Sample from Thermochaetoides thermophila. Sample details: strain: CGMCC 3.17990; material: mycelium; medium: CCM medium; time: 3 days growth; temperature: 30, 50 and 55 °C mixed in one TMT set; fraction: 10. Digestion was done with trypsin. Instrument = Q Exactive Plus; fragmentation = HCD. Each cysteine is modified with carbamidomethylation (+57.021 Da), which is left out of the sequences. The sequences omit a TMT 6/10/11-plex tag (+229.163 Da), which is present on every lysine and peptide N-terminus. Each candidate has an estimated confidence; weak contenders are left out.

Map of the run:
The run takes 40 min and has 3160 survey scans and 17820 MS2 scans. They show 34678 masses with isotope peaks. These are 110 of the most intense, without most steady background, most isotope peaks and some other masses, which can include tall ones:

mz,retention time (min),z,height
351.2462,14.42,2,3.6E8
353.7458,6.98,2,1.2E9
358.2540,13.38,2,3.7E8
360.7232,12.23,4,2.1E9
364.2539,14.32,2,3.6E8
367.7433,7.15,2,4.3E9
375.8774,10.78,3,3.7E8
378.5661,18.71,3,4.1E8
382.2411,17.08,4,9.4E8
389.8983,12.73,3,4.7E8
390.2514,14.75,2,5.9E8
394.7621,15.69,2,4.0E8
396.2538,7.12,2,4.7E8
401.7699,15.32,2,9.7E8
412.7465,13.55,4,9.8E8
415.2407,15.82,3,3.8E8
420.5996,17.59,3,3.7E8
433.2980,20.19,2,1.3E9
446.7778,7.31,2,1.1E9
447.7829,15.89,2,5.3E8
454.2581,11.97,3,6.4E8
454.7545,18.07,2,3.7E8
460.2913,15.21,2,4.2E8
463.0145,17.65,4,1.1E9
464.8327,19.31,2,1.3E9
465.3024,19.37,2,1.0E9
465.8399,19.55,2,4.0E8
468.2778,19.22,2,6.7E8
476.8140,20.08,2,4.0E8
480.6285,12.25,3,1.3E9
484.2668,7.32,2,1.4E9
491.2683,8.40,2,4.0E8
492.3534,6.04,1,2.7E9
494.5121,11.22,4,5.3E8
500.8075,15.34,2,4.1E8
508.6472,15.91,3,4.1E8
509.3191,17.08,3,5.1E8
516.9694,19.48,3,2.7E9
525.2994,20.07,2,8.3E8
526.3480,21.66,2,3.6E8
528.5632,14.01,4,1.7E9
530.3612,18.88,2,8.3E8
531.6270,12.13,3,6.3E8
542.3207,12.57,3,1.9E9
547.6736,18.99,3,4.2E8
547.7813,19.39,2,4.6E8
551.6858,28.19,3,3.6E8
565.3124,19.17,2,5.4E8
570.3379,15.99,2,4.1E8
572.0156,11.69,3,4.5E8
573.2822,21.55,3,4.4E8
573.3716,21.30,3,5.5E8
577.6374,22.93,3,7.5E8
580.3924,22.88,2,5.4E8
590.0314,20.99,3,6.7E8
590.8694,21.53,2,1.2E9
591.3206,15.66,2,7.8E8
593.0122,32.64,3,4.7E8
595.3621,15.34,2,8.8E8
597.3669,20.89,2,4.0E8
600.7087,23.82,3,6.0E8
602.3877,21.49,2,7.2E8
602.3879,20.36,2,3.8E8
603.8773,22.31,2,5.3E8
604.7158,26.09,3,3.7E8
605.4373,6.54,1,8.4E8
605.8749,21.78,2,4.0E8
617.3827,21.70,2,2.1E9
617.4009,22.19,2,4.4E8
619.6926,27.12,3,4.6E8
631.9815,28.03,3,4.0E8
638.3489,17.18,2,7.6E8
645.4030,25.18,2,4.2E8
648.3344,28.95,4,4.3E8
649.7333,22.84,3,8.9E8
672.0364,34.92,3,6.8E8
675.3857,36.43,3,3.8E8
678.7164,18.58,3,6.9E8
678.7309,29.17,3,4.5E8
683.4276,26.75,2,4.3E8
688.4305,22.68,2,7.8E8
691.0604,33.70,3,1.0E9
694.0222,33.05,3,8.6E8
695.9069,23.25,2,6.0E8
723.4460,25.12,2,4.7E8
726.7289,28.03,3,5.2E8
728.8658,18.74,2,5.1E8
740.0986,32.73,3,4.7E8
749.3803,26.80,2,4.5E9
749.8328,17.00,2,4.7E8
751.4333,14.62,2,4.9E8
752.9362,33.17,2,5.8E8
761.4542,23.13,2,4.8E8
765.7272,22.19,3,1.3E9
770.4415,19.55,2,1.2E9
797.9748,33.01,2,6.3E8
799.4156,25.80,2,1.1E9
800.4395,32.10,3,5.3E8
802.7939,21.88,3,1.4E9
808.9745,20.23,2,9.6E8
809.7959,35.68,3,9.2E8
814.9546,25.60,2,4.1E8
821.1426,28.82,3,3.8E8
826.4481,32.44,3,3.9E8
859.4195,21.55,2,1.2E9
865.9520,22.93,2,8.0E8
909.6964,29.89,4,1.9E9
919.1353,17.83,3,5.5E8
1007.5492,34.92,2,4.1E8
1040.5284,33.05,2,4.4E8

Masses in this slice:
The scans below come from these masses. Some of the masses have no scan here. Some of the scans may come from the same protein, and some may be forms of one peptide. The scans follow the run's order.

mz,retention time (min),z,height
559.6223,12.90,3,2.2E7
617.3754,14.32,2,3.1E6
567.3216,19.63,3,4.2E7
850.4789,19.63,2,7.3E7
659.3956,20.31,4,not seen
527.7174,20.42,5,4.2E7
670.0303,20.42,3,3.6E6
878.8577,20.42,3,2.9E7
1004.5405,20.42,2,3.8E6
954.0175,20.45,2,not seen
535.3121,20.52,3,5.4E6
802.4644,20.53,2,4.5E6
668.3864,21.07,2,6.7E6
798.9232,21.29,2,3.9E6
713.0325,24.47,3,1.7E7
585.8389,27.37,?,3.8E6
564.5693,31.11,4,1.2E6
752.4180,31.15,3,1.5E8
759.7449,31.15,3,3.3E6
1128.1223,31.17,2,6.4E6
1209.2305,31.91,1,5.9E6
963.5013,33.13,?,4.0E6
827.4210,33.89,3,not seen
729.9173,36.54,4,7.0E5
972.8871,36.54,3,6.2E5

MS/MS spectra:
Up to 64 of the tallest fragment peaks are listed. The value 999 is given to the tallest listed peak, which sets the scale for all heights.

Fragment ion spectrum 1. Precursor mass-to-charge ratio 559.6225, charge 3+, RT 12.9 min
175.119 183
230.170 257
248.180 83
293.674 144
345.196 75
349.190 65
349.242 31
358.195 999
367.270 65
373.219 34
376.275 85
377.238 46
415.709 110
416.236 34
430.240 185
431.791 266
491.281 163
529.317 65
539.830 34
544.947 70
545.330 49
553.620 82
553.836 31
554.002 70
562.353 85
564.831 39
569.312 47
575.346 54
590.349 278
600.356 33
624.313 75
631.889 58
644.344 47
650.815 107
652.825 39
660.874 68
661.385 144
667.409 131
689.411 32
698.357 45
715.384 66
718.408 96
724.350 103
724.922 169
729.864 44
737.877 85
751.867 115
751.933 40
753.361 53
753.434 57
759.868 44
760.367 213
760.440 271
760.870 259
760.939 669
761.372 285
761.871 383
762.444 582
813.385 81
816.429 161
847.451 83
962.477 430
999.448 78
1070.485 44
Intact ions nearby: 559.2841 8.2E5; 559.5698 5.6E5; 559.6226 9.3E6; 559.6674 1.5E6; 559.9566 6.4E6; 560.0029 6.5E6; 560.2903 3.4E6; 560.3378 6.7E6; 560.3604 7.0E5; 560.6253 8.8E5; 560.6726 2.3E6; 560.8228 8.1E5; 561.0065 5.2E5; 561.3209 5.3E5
ID: FGGVAGEDERGPTR, probability 0.99
Protein: Uncharacterized protein (CTHT_0018780, G0S2X0, Chaetomium thermophilum)
Labelled peaks:
mz,ion
358.195,y6++
962.477,b8+
590.349,b4+
230.170,intact tag
430.240,y4+
175.119,y1+
491.281,b3+
293.674,y5++
661.385,b5+
751.867,b13++
415.709,y7++
650.815,y13++
718.408,b6+
562.353,a4+
847.451,b7+
553.620,precursor-H2O+++
813.385,y7-NH3+
999.448,y9-NH3+
624.313,b10++
715.384,y6+
349.190,y6-H2O++
569.312,y5-NH3+
377.238,b1+
698.357,y6-NH3+
1070.485,y10-NH3+
652.825,b11++
373.219,y3+
349.242,a1+

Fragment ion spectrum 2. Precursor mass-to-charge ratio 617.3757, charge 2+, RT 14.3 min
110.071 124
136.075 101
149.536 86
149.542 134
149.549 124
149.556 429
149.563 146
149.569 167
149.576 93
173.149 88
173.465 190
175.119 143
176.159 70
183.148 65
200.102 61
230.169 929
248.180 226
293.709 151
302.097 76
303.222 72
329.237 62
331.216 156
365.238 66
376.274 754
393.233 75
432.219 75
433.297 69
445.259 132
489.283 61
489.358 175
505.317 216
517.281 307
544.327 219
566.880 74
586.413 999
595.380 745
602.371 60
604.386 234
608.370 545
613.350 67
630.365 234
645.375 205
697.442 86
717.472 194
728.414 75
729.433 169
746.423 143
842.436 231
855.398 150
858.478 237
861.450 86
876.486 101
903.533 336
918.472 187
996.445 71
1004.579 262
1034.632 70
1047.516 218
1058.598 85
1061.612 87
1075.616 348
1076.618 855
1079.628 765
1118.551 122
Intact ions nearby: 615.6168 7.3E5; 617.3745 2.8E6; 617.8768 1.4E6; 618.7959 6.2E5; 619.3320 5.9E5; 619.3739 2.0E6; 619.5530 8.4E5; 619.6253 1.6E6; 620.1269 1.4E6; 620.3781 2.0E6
ID: TGEIVEK, probability 0.98
Protein: Urease (CTHT_0060560, G0SF25, Chaetomium thermophilum)
Labelled peaks:
mz,ion
230.169,intact tag
376.274,y1+
608.370,precursor-H2O++
903.533,y6+
517.281,b3+
858.478,b6+
630.365,b4+
604.386,y3+
505.317,y2+
717.472,y4+
729.433,b5+
331.216,b1+
303.222,a1+
489.283,a3+
602.371,a4+

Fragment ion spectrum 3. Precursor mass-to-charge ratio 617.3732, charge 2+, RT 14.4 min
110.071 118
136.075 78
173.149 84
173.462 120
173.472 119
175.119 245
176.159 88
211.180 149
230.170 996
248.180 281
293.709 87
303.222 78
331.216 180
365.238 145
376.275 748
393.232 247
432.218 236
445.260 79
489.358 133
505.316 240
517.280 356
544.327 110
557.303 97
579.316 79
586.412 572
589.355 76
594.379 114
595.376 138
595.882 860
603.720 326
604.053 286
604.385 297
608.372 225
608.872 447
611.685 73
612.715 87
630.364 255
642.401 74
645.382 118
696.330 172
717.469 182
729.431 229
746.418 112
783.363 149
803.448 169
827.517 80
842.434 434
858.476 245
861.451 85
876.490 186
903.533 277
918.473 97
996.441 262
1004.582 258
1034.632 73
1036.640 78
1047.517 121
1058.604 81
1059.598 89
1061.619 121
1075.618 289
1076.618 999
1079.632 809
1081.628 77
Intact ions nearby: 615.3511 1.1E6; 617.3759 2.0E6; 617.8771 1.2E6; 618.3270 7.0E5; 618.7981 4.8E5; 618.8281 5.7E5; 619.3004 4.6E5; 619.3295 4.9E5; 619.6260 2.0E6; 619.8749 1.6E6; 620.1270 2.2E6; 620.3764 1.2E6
Same precursor as scan 2 and at about the same time. Shared peaks include scan 2's b4+, b5+, b6+, y1+, y2+, y3+, y4+ and y6+.
ID: TGEIVEK, probability 0.99
Protein: Urease (CTHT_0060560, G0SF25, Chaetomium thermophilum)
Labelled peaks:
mz,ion
230.170,intact tag
376.275,y1+
517.280,b3+
604.385,y3+
903.533,y6+
630.364,b4+
858.476,b6+
505.316,y2+
729.431,b5+
608.372,precursor-H2O++
717.469,y4+
331.216,b1+
303.222,a1+

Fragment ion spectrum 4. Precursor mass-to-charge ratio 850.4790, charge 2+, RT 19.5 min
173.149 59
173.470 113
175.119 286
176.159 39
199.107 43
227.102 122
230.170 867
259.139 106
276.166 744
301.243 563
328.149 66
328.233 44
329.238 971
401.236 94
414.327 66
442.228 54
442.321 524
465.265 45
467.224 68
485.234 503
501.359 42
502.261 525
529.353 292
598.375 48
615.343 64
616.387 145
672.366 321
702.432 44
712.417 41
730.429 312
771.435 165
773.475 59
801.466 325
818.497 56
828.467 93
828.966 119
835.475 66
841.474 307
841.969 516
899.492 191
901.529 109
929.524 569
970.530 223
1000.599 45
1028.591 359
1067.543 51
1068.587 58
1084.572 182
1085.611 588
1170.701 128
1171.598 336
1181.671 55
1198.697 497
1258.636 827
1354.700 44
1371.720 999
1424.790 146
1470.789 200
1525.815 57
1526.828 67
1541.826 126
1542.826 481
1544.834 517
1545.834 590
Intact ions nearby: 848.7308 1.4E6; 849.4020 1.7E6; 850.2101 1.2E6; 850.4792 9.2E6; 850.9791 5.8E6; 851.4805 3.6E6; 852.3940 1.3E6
ID: VLSSNAQVGLPETR, probability 0.99
Protein: Uncharacterized protein (CTHT_0018780, G0S2X0, Chaetomium thermophilum)
Labelled peaks:
mz,ion
1371.720,y13+
329.238,b1+
230.170,intact tag
1258.636,y12+
276.166,y2+
1085.611,b9+
929.524,b7+
301.243,a1+
502.261,y4+
442.321,b2+
841.969,precursor-NH3++
485.234,y4-NH3+
1198.697,b10+
1028.591,b8+
1171.598,y11+
801.466,b6+
672.366,y6+
730.429,b5+
841.474,precursor-H2O++
529.353,b3+
175.119,y1+
970.530,y9+
899.492,y8+
1084.572,y10+
771.435,y7+
1424.790,b12+
616.387,b4+
1170.701,a10+
227.102,internal PE
901.529,a7+
259.139,y2-NH3+
414.327,a2+
328.149,internal PET
615.343,y5+
773.475,a6+
1068.587,b9-NH3+
1181.671,b10-NH3+
1067.543,y10-NH3+
598.375,b4-H2O+
1000.599,a8+
1354.700,y13-NH3+
702.432,a5+
199.107,internal PE-CO
501.359,a3+
712.417,b5-H2O+

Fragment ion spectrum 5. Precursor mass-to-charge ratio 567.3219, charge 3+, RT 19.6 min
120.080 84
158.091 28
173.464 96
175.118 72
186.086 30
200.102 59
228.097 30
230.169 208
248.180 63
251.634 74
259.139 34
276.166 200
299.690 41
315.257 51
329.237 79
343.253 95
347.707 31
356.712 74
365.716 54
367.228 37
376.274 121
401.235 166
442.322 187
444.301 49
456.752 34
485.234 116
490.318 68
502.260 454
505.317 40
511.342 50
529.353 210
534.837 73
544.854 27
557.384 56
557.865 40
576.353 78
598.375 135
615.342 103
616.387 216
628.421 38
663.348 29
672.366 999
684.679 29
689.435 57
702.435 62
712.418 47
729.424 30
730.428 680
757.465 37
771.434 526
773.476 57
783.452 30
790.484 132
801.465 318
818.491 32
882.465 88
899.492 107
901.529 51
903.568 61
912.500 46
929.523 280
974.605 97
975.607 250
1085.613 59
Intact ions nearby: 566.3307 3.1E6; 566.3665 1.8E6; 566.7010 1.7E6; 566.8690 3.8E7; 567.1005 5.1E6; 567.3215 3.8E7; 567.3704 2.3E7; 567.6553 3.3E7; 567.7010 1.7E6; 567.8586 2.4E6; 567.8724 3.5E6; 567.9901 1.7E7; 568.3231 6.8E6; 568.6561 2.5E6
Same neutral mass as scan 4, in a different charge state and at about the same time. Shared peaks include that scan's b9+, y1+, y2+, y4+, y5+, y6+, y7+ and y8+.
ID: VLSSNAQVGLPETR, probability 0.99
Protein: Uncharacterized protein (CTHT_0018780, G0S2X0, Chaetomium thermophilum)
Labelled peaks:
mz,ion
672.366,y6+
730.428,b5+
771.434,y7+
502.260,y4+
801.465,b6+
929.523,b7+
616.387,b4+
529.353,b3+
230.169,intact tag
276.166,y2+
442.322,b2+
598.375,b4-H2O+
485.234,y4-NH3+
899.492,y8+
615.342,y5+
882.465,y8-NH3+
329.237,b1+
251.634,y4++
175.118,y1+
702.435,a5+
1085.613,b9+
200.102,internal AQ
901.529,a7+
511.342,b3-H2O+
712.418,b5-H2O+
912.500,b7-NH3+
259.139,y2-NH3+
186.086,internal NA
783.452,b6-H2O+
158.091,y1-NH3+

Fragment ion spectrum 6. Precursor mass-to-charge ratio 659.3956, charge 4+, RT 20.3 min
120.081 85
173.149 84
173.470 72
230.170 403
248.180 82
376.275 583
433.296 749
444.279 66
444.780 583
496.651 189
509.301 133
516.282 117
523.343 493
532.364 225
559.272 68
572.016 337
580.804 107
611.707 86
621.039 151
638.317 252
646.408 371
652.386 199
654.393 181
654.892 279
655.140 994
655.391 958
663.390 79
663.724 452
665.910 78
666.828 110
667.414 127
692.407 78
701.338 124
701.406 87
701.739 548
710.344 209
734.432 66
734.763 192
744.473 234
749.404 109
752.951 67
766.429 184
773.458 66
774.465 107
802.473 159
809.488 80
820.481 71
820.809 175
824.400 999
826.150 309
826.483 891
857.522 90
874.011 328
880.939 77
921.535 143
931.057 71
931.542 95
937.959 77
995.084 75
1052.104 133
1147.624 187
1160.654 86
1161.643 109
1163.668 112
ID: SKVDELKPEFQNVGK, probability 0.99
Protein: Putative guanine nucleotide-binding protein (CTHT_0047160, G0S9U0, Chaetomium thermophilum)
Labelled peaks:
mz,ion
655.140,precursor-NH3++++
655.391,precursor-NH3++++ M+1
433.296,y2+
376.275,y1+
444.780,b4++
701.739,b12+++
663.724,b11+++
230.170,intact tag
646.408,y4+
572.016,b9+++
874.011,y11++
654.892,precursor-H2O++++
744.473,b7++
532.364,y3+
734.763,b13+++
496.651,b7+++
1147.624,y8+
621.039,b10+++
921.535,y6+
509.301,b5++
1052.104,b12++
774.465,y5+
857.522,b9++
701.406,internal KVDE
120.081,F immonium
809.488,y10++
995.084,b11++
931.057,b10++
752.951,y9++
773.458,y14+++

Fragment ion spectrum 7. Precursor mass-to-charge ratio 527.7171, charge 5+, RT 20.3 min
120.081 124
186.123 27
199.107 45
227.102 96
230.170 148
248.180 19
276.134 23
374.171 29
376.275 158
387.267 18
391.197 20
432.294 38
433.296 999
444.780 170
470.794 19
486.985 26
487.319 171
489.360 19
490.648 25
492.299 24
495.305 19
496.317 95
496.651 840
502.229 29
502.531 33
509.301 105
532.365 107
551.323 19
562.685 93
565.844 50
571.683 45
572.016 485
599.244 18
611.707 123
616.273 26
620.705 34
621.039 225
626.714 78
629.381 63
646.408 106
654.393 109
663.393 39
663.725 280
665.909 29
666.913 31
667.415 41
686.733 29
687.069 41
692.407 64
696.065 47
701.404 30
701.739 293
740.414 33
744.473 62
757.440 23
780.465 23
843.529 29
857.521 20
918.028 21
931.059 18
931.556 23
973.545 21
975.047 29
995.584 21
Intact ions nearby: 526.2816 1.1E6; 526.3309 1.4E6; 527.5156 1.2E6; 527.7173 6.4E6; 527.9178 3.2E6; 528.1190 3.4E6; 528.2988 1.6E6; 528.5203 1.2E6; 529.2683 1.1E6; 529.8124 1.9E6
The same neutral mass as scan 6, at another charge and at about the same time. Recurring here: scan 6's b10++, b10+++, b11+++, b12+++, y1+, y2+, y3+ and y4+.
ID: SKVDELKPEFQNVGK, probability 0.99
Protein: Putative guanine nucleotide-binding protein (CTHT_0047160, G0S9U0, Chaetomium thermophilum)
Labelled peaks:
mz,ion
433.296,y2+
496.651,b7+++
572.016,b9+++
701.739,b12+++
663.725,b11+++
621.039,b10+++
444.780,b4++
376.275,y1+
230.170,intact tag
120.081,F immonium
532.365,y3+
646.408,y4+
509.301,b5++
227.102,internal PE
629.381,y4-NH3+
744.473,b7++
565.844,b6++
199.107,internal PE-CO
701.404,internal KVDE
502.229,internal PEFQ
374.171,internal PEF
616.273,internal PEFQN
757.440,y5-NH3+
931.556,b10++ M+1
276.134,internal FQ
857.521,b9++
387.267,b3++
931.059,b10++

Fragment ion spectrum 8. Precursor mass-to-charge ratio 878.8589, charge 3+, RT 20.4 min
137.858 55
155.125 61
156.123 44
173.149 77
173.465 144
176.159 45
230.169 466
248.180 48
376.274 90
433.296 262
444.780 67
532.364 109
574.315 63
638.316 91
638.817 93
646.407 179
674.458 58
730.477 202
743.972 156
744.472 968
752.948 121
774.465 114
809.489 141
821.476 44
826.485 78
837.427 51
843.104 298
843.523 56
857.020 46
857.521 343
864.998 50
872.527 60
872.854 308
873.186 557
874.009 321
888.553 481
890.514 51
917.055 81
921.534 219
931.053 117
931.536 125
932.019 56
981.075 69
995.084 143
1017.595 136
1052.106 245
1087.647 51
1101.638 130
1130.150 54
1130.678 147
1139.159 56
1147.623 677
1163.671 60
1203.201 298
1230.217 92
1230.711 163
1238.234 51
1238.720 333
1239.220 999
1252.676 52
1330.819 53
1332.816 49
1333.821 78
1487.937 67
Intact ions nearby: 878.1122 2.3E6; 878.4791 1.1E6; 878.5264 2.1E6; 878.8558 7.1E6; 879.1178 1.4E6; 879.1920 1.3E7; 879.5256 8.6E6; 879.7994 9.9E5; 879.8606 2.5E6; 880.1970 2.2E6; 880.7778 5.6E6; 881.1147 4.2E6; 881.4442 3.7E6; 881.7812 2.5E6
Same neutral mass as scan 6, at another charge and at about the same time. Recurring here: that scan's y3+, y4+, y5+, y6+, y8+, y9++, y10++ and y11++.
ID: SKVDELKPEFQNVGK, probability 0.99
Protein: Putative guanine nucleotide-binding protein (CTHT_0047160, G0S9U0, Chaetomium thermophilum)
Labelled peaks:
mz,ion
744.472,b7++
1147.623,y8+
873.186,precursor-NH3+++
888.553,b4+
230.169,intact tag
857.521,b9++
874.009,y11++
872.854,precursor-H2O+++
433.296,y2+
1052.106,b12++
921.534,y6+
646.407,y4+
1130.678,b6+
995.084,b11++
809.489,y10++
1017.595,b5+
1101.638,b13++
752.948,y9++
931.053,b10++
774.465,y5+
532.364,y3+
376.274,y1+
444.780,b4++
1487.937,b7+
574.315,y8++
674.458,b2+
1130.150,b14++
864.998,y11-H2O++

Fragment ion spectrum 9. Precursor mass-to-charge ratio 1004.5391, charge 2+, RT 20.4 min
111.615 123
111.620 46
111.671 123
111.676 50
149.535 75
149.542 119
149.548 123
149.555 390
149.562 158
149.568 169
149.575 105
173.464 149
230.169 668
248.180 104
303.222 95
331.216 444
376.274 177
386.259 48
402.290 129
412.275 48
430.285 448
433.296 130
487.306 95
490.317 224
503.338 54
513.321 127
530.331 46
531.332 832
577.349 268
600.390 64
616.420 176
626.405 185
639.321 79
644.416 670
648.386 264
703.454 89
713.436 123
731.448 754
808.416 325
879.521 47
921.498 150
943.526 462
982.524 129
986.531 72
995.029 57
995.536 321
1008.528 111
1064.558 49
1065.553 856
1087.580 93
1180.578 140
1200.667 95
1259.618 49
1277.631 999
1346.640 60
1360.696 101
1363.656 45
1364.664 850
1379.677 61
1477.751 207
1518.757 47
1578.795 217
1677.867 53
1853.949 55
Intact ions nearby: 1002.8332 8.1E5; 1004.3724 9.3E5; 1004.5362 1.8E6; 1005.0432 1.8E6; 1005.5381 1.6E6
ID: TVTISPDGSLCASGGK, probability 0.99
Protein: Putative guanine nucleotide-binding protein (CTHT_0047160, G0S9U0, Chaetomium thermophilum)
Labelled peaks:
mz,ion
1277.631,y11+
1065.553,y9+
1364.664,y12+
531.332,b3+
731.448,b5+
644.416,b4+
230.169,intact tag
943.526,b7+
430.285,b2+
331.216,b1+
808.416,y6+
995.536,precursor-H2O++
577.349,y4+
648.386,y5+
490.317,y3+
1578.795,y14+
1477.751,y13+
626.405,b4-H2O+
376.274,y1+
616.420,a4+
921.498,y7+
1180.578,y10+
433.296,y2+
402.290,a2+
513.321,b3-H2O+
713.436,b5-H2O+
1008.528,y8+
1360.696,b11+
303.222,a1+
1200.667,b10+
1087.580,b9+
703.454,a5+
639.321,y11++
503.338,a3+
1677.867,y15+
1259.618,y11-H2O+
412.275,b2-H2O+
1518.757,b13+

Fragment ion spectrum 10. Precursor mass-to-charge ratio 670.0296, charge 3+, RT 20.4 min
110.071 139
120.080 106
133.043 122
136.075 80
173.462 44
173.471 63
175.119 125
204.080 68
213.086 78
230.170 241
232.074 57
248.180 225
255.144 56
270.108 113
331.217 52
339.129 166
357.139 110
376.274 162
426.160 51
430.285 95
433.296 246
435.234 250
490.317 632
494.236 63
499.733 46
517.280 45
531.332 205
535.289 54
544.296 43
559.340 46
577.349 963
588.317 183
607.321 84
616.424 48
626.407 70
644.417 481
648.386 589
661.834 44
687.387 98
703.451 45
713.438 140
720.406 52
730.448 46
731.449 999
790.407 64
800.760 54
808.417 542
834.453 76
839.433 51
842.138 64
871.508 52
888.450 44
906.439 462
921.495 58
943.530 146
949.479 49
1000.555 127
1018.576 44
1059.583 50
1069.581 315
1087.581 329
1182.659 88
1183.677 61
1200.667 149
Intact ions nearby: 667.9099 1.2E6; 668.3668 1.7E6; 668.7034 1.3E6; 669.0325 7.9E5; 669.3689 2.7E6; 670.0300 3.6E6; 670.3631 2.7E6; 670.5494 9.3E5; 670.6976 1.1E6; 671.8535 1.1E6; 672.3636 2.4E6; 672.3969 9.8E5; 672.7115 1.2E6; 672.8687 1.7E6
The same neutral mass as scan 9, at another charge and at about the same time. Recurring here: scan 9's b10+, y1+, y2+, y3+, y4+, y5+, y6+ and y7+.
ID: TVTISPDGSLCASGGK, probability 0.99
Protein: Putative guanine nucleotide-binding protein (CTHT_0047160, G0S9U0, Chaetomium thermophilum)
Labelled peaks:
mz,ion
731.449,b5+
577.349,y4+
490.317,y3+
648.386,y5+
808.417,y6+
644.417,b4+
1087.581,b9+
433.296,y2+
230.170,intact tag
531.332,b3+
376.274,y1+
1200.667,b10+
943.530,b7+
713.438,b5-H2O+
1000.555,b8+
133.043,C(cam) immonium
270.108,internal PDG
357.139,internal SPDG
430.285,b2+
1182.659,b10-H2O+
213.086,internal PD
626.407,b4-H2O+
204.080,internal CA-CO
790.407,y6-H2O+
921.495,y7+
232.074,internal CA
331.217,b1+
839.433,y15++
1059.583,a9+
616.424,a4+
559.340,y4-H2O+
703.451,a5+

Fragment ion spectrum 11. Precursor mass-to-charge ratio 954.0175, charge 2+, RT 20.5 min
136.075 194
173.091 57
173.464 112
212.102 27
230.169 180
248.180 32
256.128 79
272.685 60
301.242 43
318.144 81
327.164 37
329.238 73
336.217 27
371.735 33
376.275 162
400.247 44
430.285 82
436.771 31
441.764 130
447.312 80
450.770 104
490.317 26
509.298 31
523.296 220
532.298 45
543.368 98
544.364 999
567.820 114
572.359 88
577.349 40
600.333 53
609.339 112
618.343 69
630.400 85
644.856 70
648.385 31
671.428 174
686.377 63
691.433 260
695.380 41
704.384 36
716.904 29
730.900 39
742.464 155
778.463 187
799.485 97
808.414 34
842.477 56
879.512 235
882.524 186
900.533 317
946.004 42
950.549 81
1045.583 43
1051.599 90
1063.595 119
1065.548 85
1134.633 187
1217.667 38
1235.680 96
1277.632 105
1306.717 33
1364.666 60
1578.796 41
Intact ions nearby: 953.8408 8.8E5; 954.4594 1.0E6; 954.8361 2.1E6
Against scan 9, the neutral mass is about 101.04 Da lighter. Recurring here: scan 9's y3+, y4+, y5+, y6+, y9+, y11+, y12+ and y14+. Shifted by that mass: that scan's b2+ to 329.238 (b1+ here), b3+ to 430.285 (b2+ here), b4+ to 543.368 (b3+ here), b5+ to 630.400 (b4+ here), b7+ to 842.477 (b6+ here).
ID: VTISPDGSLCASGGK, probability 0.99
Protein: Putative guanine nucleotide-binding protein (CTHT_0047160, G0S9U0, Chaetomium thermophilum)
Labelled peaks:
mz,ion
230.169,intact tag
376.275,y1+
1277.632,y11+
543.368,b3+
1065.548,y9+
630.400,b4+
430.285,b2+
329.238,b1+
1364.666,y12+
842.477,b6+
301.242,a1+
1578.796,y14+
577.349,y4+
808.414,y6+
648.385,y5+
490.317,y3+

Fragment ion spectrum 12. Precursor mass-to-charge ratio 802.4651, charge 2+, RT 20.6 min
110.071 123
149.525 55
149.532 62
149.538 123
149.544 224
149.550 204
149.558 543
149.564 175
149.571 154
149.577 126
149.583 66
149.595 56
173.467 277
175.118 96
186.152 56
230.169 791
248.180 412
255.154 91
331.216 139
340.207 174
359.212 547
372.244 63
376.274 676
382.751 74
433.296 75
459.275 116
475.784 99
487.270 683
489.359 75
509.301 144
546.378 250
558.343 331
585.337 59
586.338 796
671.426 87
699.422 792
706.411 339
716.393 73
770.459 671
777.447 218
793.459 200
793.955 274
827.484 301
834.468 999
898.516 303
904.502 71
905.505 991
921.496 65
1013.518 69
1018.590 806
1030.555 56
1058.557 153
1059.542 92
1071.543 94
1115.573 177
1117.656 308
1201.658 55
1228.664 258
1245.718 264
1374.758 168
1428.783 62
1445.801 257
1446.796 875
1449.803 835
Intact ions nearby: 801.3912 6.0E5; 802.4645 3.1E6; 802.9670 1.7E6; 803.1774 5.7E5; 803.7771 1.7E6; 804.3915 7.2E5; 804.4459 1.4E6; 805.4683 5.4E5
ID: EQVLAGACGLK, probability 0.99
Protein: Urease (CTHT_0060560, G0SF25, Chaetomium thermophilum)
Labelled peaks:
mz,ion
834.468,y6+
905.505,y7+
1018.590,y8+
586.338,b3+
699.422,b4+
230.169,intact tag
487.270,b2+
376.274,y1+
770.459,b5+
359.212,b1+
706.411,y4+
558.343,a3+
1117.656,y9+
898.516,b7+
827.484,b6+
793.955,precursor-NH3++
1245.718,y10+
1228.664,b10+
546.378,y3+
777.447,y5+
793.459,precursor-H2O++
1115.573,b9+
1058.557,b8+
331.216,a1+
459.275,a2+
671.426,a4+
489.359,y2+
1030.555,a8+

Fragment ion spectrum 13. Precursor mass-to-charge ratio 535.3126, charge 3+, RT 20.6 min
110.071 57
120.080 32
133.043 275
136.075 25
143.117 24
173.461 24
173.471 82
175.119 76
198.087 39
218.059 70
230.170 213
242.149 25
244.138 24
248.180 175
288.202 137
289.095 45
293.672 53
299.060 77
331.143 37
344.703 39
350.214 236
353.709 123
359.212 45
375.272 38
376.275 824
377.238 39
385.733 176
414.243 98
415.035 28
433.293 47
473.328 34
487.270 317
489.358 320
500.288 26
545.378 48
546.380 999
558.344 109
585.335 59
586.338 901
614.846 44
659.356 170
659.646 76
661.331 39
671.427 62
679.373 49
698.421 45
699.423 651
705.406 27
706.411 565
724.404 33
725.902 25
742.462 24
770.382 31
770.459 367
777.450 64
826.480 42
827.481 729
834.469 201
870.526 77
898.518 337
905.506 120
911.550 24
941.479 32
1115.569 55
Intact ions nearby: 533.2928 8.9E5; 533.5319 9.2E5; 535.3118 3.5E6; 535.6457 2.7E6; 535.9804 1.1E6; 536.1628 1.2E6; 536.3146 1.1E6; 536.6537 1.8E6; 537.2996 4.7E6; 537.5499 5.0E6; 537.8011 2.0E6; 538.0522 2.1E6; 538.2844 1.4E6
The same neutral mass as scan 12, at another charge and at about the same time. The peaks in common include scan 12's b9+, y1+, y2+, y3+, y4+, y5+, y6+ and y7+.
ID: EQVLAGACGLK, probability 0.99
Protein: Urease (CTHT_0060560, G0SF25, Chaetomium thermophilum)
Labelled peaks:
mz,ion
546.380,y3+
586.338,b3+
376.275,y1+
827.481,b6+
699.423,b4+
706.411,y4+
770.459,b5+
898.518,b7+
489.358,y2+
487.270,b2+
133.043,C(cam) immonium
230.170,intact tag
834.469,y6+
353.709,y4++
905.506,y7+
558.344,a3+
870.526,a7+
218.059,internal CG
777.450,y5+
671.427,a4+
1115.569,b9+
289.095,internal GAC
359.212,b1+
614.846,y10-NH3++
331.143,internal CGL
242.149,internal LAG
742.462,a5+

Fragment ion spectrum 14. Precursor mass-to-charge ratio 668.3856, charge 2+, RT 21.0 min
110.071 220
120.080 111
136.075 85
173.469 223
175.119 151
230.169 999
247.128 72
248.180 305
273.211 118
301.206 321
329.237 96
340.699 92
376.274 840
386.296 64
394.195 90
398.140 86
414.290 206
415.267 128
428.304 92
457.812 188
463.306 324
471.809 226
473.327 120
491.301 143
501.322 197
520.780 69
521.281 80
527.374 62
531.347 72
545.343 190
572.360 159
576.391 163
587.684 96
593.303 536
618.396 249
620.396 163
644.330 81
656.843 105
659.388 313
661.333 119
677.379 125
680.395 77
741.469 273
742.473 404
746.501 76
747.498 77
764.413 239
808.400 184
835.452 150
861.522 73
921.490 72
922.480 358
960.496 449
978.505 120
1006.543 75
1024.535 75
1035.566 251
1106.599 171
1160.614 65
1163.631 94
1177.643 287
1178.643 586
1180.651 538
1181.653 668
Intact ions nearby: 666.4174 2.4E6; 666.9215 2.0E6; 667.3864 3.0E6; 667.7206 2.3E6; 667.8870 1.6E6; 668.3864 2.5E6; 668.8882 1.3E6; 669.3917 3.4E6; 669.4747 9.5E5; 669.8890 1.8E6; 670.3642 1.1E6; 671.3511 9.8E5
ID: ALSASWDK, probability 0.99
Protein: Putative guanine nucleotide-binding protein (CTHT_0047160, G0S9U0, Chaetomium thermophilum)
Labelled peaks:
mz,ion
230.169,intact tag
376.274,y1+
960.496,b7+
922.480,y6+
301.206,b1+
659.388,b5+
1035.566,y7+
764.413,y4+
414.290,b2+
501.322,b3+
572.360,b4+
835.452,y5+
491.301,y2+
677.379,y3+
473.327,a3+
273.211,a1+
386.296,a2+

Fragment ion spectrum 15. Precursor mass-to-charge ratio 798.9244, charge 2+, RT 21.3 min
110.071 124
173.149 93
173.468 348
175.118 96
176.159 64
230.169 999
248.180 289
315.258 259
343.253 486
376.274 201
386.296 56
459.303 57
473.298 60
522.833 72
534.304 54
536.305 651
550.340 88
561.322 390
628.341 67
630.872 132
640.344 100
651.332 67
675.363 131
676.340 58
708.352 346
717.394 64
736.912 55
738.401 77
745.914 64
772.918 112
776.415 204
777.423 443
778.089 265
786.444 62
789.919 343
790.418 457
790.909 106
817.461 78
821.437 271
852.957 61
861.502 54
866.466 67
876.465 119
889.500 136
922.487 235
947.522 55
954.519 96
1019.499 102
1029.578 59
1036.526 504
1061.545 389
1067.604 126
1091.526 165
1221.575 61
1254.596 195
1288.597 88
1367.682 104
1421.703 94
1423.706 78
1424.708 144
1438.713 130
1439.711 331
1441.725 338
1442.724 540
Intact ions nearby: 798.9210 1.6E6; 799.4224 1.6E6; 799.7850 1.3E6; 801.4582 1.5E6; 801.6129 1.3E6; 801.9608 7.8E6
ID: LW[+31.9898]NTLGDCK, probability 0.90
Protein: Putative guanine nucleotide-binding protein (CTHT_0047160, G0S9U0, Chaetomium thermophilum)
Labelled peaks:
mz,ion
230.169,intact tag
536.305,y2+
1036.526,y7+
343.253,b1+
790.418,precursor-NH3++
561.322,b2+
1061.545,b7+
708.352,y4+
789.919,precursor-H2O++
821.437,y5+
315.258,a1+
922.487,y6+
776.415,b4+
376.274,y1+
1254.596,y8+
889.500,b5+
675.363,b3+
1019.499,y7-NH3+
651.332,y3+
1221.575,b8+
861.502,a5+

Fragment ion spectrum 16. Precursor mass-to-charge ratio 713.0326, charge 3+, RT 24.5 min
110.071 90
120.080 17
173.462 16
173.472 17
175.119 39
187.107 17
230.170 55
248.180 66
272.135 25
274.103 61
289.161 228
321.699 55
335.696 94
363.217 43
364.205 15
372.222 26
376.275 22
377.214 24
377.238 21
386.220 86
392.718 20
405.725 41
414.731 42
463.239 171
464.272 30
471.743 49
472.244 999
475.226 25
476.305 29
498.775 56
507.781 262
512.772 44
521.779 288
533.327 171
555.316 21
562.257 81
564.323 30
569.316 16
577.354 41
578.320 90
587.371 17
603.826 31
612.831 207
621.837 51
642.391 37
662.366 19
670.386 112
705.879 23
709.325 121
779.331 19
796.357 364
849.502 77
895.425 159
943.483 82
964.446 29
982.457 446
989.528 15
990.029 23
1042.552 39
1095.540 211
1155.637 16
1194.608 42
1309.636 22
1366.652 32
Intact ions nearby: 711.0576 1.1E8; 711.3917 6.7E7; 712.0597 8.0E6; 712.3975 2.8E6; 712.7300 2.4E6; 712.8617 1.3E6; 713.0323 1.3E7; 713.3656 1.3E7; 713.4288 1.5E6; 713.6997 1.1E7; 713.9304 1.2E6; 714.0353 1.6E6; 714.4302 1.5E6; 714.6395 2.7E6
ID: FVGHTGDVLSVSFSADNR, probability 0.99
Protein: Putative guanine nucleotide-binding protein (CTHT_0047160, G0S9U0, Chaetomium thermophilum)
Labelled peaks:
mz,ion
472.244,b7++
982.457,y9+
796.357,y7+
521.779,b8++
289.161,y2+
1095.540,y10+
612.831,b10-H2O++
463.239,b7-H2O++
533.327,b3+
895.425,y8+
709.325,y6+
670.386,b4+
335.696,b4++
110.071,H immonium
578.320,b9++
386.220,b5++
943.483,b7+
562.257,y5+
274.103,internal TGD
230.170,intact tag
621.837,b10++
512.772,b8-H2O++
414.731,b6++
1194.608,y11+
405.725,b6-H2O++
1042.552,b8+
175.119,y1+
642.391,a4+
1366.652,y13+
964.446,y9-H2O+
476.305,b2+
272.135,y2-NH3+
475.226,y4+
377.214,b5-H2O++
705.879,b12-H2O++
1309.636,y12+
377.238,b1+
662.366,b11-H2O++
779.331,y7-NH3+
120.080,F immonium
187.107,internal SV
1155.637,b9+
569.316,b9-H2O++

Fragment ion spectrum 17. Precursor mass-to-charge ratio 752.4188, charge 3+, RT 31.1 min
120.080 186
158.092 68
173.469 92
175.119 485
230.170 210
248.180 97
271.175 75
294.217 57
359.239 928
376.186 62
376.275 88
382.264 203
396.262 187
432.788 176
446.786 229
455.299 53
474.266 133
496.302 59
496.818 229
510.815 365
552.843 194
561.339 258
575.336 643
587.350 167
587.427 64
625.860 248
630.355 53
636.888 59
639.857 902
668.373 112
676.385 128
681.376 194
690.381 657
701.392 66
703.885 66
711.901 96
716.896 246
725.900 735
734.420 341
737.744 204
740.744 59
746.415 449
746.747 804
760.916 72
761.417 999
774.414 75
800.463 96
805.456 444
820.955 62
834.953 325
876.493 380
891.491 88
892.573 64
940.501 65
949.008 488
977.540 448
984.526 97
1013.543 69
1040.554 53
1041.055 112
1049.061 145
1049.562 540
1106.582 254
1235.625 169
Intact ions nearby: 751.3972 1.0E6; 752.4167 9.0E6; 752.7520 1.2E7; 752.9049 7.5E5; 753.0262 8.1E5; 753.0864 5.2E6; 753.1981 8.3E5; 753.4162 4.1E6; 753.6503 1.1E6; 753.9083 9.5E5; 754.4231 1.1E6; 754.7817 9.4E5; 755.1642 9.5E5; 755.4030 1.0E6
ID: KGFTQEETAAFLDALR, probability 0.99
Protein: Uncharacterized protein (CTHT_0018780, G0S2X0, Chaetomium thermophilum)
Labelled peaks:
mz,ion
761.417,b10++
359.239,y3+
639.857,b7++
746.747,precursor-NH3+++
725.900,b9++
690.381,b8++
575.336,b6++
949.008,b13++
175.119,y1+
746.415,precursor-H2O+++
977.540,y9+
805.456,y7+
876.493,y8+
510.815,b5++
734.420,y6+
834.953,b11++
1106.582,y10+
716.896,b9-H2O++
446.786,b4++
230.170,intact tag
681.376,b8-H2O++
396.262,b3++
120.080,F immonium
1235.625,y11+
587.350,y5+
474.266,y4+
984.526,b14++
891.491,b12++
271.175,y2-NH3+
158.092,y1-NH3+
940.501,b13-NH3++
587.427,b1+
376.186,internal FLD
294.217,b1++

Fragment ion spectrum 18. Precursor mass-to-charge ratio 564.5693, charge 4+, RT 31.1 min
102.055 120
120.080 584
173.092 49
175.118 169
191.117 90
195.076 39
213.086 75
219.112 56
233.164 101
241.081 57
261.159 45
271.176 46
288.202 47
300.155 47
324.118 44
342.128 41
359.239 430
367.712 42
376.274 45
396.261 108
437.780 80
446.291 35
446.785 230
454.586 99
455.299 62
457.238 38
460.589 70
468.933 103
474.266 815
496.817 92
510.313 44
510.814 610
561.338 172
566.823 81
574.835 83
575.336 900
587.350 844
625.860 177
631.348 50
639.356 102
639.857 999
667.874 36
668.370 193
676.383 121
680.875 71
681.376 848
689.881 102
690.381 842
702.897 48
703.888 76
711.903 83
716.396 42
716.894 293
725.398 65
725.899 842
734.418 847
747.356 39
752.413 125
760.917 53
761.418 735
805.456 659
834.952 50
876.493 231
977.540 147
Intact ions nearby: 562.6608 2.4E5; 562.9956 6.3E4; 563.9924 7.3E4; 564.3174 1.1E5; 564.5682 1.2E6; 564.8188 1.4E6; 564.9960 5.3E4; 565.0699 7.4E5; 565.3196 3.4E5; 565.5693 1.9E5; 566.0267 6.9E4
The same neutral mass as scan 17, at another charge and at about the same time. Recurring here: scan 17's y1+, y3+, y4+, y5+, y6+, y7+, y8+ and y9+.
ID: KGFTQEETAAFLDALR, probability 0.90
Protein: Uncharacterized protein (CTHT_0018780, G0S2X0, Chaetomium thermophilum)
Labelled peaks:
mz,ion
639.857,b7++
575.336,b6++
681.376,b8-H2O++
734.418,y6+
587.350,y5+
690.381,b8++
725.899,b9++
474.266,y4+
761.418,b10++
805.456,y7+
510.814,b5++
120.080,F immonium
359.239,y3+
716.894,b9-H2O++
876.493,y8+
446.785,b4++
175.118,y1+
977.540,y9+
752.413,b10-H2O++
102.055,E immonium
396.261,b3++
233.164,internal FL-CO
191.117,internal AF-CO
566.823,b6-NH3++
437.780,b4-H2O++
219.112,internal AF
631.348,b7-NH3++
834.952,b11++
173.092,internal TA
300.155,internal LDA
288.202,y2+
271.176,y2-NH3+
261.159,internal FL
367.712,y6++
457.238,y4-NH3+

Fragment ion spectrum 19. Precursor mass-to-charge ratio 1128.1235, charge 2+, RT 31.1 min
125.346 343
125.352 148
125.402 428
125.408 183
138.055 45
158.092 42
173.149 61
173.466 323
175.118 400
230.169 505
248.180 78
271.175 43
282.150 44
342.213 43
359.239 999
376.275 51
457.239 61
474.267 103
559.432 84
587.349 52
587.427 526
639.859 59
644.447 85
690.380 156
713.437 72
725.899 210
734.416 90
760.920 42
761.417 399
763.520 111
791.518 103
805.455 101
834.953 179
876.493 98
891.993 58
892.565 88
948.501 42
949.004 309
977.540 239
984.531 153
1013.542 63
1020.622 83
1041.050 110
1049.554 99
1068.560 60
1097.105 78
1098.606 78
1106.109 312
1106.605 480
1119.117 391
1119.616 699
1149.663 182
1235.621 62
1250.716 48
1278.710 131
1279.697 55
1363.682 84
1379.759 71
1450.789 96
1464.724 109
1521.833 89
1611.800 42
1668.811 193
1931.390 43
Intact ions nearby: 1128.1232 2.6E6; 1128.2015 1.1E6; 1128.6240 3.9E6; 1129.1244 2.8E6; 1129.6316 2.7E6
The same neutral mass as scan 17, in a different charge state and at about the same time. Shared peaks include scan 17's y3+, y4+, y5+, y6+, y7+, y8+, y9+ and y11+.
ID: KGFTQEETAAFLDALR, probability 0.99
Protein: Uncharacterized protein (CTHT_0018780, G0S2X0, Chaetomium thermophilum)
Labelled peaks:
mz,ion
359.239,y3+
1119.616,precursor-NH3++
587.427,b1+
230.169,intact tag
175.118,y1+
761.417,b10++
1119.117,precursor-H2O++
949.004,b13++
977.540,y9+
725.899,b9++
1668.811,y15+
1149.663,b6+
834.953,b11++
690.380,b8++
984.531,b14++
1278.710,b7+
763.520,a3+
1464.724,y13+
474.267,y4+
791.518,b3+
805.455,y7+
876.493,y8+
1450.789,b9+
734.416,y6+
1521.833,b10+
892.565,b4+
644.447,b2+
559.432,a1+
1363.682,y12+
1020.622,b5+
1379.759,b8+
1235.621,y11+
457.239,y4-NH3+
587.349,y5+
1250.716,a7+
342.213,y3-NH3+
271.175,y2-NH3+
1611.800,y14+
158.092,y1-NH3+

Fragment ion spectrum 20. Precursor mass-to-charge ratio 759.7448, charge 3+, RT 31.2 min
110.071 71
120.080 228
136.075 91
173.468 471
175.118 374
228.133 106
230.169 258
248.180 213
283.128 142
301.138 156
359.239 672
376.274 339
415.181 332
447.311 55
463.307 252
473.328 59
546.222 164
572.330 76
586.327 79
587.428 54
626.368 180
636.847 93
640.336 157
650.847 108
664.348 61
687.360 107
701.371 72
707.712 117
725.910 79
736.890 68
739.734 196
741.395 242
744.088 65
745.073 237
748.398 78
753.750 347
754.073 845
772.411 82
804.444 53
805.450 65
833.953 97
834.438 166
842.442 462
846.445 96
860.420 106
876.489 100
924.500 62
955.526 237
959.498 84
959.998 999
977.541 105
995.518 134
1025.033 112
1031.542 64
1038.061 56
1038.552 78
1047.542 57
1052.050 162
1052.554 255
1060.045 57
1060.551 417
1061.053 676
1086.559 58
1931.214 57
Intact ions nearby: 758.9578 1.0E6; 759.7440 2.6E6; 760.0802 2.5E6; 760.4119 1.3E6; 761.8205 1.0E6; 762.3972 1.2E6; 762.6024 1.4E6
Compared with scan 18, the neutral mass is about 21.96 Da heavier. The peaks in common include that scan's y1+, y3+, y7+, y8+ and y9+. Moved by the same mass, divided by the ion's charge: scan 18's b6++ to 586.327, b7++ to 650.847, b8++ to 701.371, b9++ to 736.890, b10++ to 772.411.
ID: KGFTQEETAAFLDALR and a sodium ion in place of a proton (+21.982 Da), position not fixed by the fragments, probability 0.90
Protein: Uncharacterized protein (CTHT_0018780, G0S2X0, Chaetomium thermophilum)
Labelled peaks:
mz,ion
959.998,b13++
754.073,precursor-NH3+++
359.239,y3+
175.118,y1+
230.169,intact tag
1052.554,b15++ M+1
120.080,F immonium
1052.050,b15++
995.518,b14++
650.847,b7++
977.541,y9+
876.489,y8+
772.411,b10++
586.327,b6++
701.371,b8++
736.890,b9++
805.450,y7+
587.428,b1+

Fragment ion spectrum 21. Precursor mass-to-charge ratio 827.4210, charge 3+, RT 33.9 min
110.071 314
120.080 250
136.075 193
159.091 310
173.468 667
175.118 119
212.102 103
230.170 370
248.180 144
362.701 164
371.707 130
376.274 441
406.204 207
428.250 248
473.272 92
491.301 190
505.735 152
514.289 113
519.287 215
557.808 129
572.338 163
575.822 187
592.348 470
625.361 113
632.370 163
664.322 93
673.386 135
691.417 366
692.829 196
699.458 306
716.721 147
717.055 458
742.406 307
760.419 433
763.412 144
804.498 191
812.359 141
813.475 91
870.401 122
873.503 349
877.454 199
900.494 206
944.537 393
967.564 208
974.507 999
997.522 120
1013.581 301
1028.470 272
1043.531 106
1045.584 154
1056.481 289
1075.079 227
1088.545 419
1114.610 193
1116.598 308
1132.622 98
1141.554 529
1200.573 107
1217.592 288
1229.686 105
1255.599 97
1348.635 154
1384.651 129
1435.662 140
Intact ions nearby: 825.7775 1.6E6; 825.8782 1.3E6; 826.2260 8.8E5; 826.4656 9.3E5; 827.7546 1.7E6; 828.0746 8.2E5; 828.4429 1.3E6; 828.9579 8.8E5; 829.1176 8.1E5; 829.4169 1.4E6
ID: GWVTSLATSMENPNMLLSGSR, probability 0.99
Protein: Putative guanine nucleotide-binding protein (CTHT_0047160, G0S9U0, Chaetomium thermophilum)
Labelled peaks:
mz,ion
974.507,y9+
760.419,b5+
1088.545,y10+
944.537,b7+
230.170,intact tag
873.503,b6+
159.091,W immonium
742.406,b5-H2O+
1217.592,y11+
519.287,y5+
406.204,y4+
877.454,y8+
1114.610,b9-H2O+
632.370,y6+
572.338,b3+
1348.635,y12+
1045.584,b8+
763.412,y7+
1435.662,y13+
673.386,b4+
175.118,y1+
1200.573,y11-NH3+
1132.622,b9+
473.272,b2+

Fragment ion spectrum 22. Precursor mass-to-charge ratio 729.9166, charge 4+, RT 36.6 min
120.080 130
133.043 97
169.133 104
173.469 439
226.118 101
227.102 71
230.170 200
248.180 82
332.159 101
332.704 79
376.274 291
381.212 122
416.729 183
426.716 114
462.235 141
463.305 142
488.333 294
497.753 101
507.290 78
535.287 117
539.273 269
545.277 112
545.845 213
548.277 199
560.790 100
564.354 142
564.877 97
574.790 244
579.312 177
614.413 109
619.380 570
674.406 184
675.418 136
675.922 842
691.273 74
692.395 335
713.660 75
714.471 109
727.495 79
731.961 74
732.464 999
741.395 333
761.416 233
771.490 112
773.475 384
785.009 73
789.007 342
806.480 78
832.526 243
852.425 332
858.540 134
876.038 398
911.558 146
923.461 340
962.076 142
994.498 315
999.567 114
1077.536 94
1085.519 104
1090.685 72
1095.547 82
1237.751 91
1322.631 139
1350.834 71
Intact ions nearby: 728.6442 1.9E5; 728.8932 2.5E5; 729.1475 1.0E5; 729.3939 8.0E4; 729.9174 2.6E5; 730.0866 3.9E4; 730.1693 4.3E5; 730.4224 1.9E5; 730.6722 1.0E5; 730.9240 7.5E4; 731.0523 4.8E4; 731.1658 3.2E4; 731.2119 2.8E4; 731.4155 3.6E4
ID: YWLCAATASSIIIFDLEKK, probability 0.99
Protein: Putative guanine nucleotide-binding protein (CTHT_0047160, G0S9U0, Chaetomium thermophilum)
Labelled peaks:
mz,ion
732.464,y8++
675.922,y7++
619.380,y6++
876.038,y11++
789.007,y9++
923.461,b5+
692.395,b3+
852.425,b4+
994.498,b6+
488.333,y4++
376.274,y1+
832.526,y10++
545.845,y5++
230.170,intact tag
579.312,b2+
911.558,y12++
962.076,y13++
1322.631,b10-H2O+
120.080,F immonium
133.043,C(cam) immonium
1077.536,b7-H2O+
1237.751,y6+
1095.547,b7+
1090.685,y5+
1350.834,y7+

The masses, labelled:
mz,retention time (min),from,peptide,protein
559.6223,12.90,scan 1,FGGVAGEDERGPTR,Uncharacterized protein (G0S2X0)
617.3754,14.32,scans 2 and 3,TGEIVEK,Urease (G0SF25)
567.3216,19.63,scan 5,VLSSNAQVGLPETR,Uncharacterized protein (G0S2X0)
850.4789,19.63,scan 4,VLSSNAQVGLPETR,Uncharacterized protein (G0S2X0)
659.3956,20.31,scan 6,SKVDELKPEFQNVGK,Putative guanine nucleotide-binding protein (G0S9U0)
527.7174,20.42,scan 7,SKVDELKPEFQNVGK,Putative guanine nucleotide-binding protein (G0S9U0)
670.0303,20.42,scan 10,TVTISPDGSLCASGGK,Putative guanine nucleotide-binding protein (G0S9U0)
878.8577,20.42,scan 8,SKVDELKPEFQNVGK,Putative guanine nucleotide-binding protein (G0S9U0)
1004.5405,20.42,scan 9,TVTISPDGSLCASGGK,Putative guanine nucleotide-binding protein (G0S9U0)
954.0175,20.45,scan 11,VTISPDGSLCASGGK,Putative guanine nucleotide-binding protein (G0S9U0)
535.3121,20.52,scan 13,EQVLAGACGLK,Urease (G0SF25)
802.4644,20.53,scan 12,EQVLAGACGLK,Urease (G0SF25)
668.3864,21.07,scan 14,ALSASWDK,Putative guanine nucleotide-binding protein (G0S9U0)
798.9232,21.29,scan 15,LW[+31.9898]NTLGDCK,Putative guanine nucleotide-binding protein (G0S9U0)
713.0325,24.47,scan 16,FVGHTGDVLSVSFSADNR,Putative guanine nucleotide-binding protein (G0S9U0)
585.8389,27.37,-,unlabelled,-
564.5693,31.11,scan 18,KGFTQEETAAFLDALR,Uncharacterized protein (G0S2X0)
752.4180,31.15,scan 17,KGFTQEETAAFLDALR,Uncharacterized protein (G0S2X0)
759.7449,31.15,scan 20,KGFTQEETAAFLDALR with a sodium ion in place of a proton (+21.982 Da) (unlocalised),Uncharacterized protein (G0S2X0)
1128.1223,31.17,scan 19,KGFTQEETAAFLDALR,Uncharacterized protein (G0S2X0)
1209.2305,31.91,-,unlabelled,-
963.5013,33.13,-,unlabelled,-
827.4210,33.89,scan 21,GWVTSLATSMENPNMLLSGSR,Putative guanine nucleotide-binding protein (G0S9U0)
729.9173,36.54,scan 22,YWLCAATASSIIIFDLEKK,Putative guanine nucleotide-binding protein (G0S9U0)
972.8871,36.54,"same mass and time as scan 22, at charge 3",YWLCAATASSIIIFDLEKK,Putative guanine nucleotide-binding protein (G0S9U0)

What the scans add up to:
- Scans 1, 4, 5, 17, 18, 19 and 20: 3 peptides of Uncharacterized protein (CTHT_0018780, G0S2X0, Chaetomium thermophilum). These scans cover residues 112-125, 147-162 and 198-211 of its 485 residues.
- Scans 2, 3, 12 and 13: 2 peptides of Urease (CTHT_0060560, G0SF25, Chaetomium thermophilum). These scans cover residues 245-251 and 481-491 of its 840 residues.
- Scans 6, 7, 8, 9, 10, 11, 14, 15, 16, 21 and 22: 8 peptides of Putative guanine nucleotide-binding protein (CTHT_0047160, G0S9U0, Chaetomium thermophilum). These scans cover residues 16-36, 78-85, 101-118, 131-139, 197-212 and 246-279 of its 316 residues.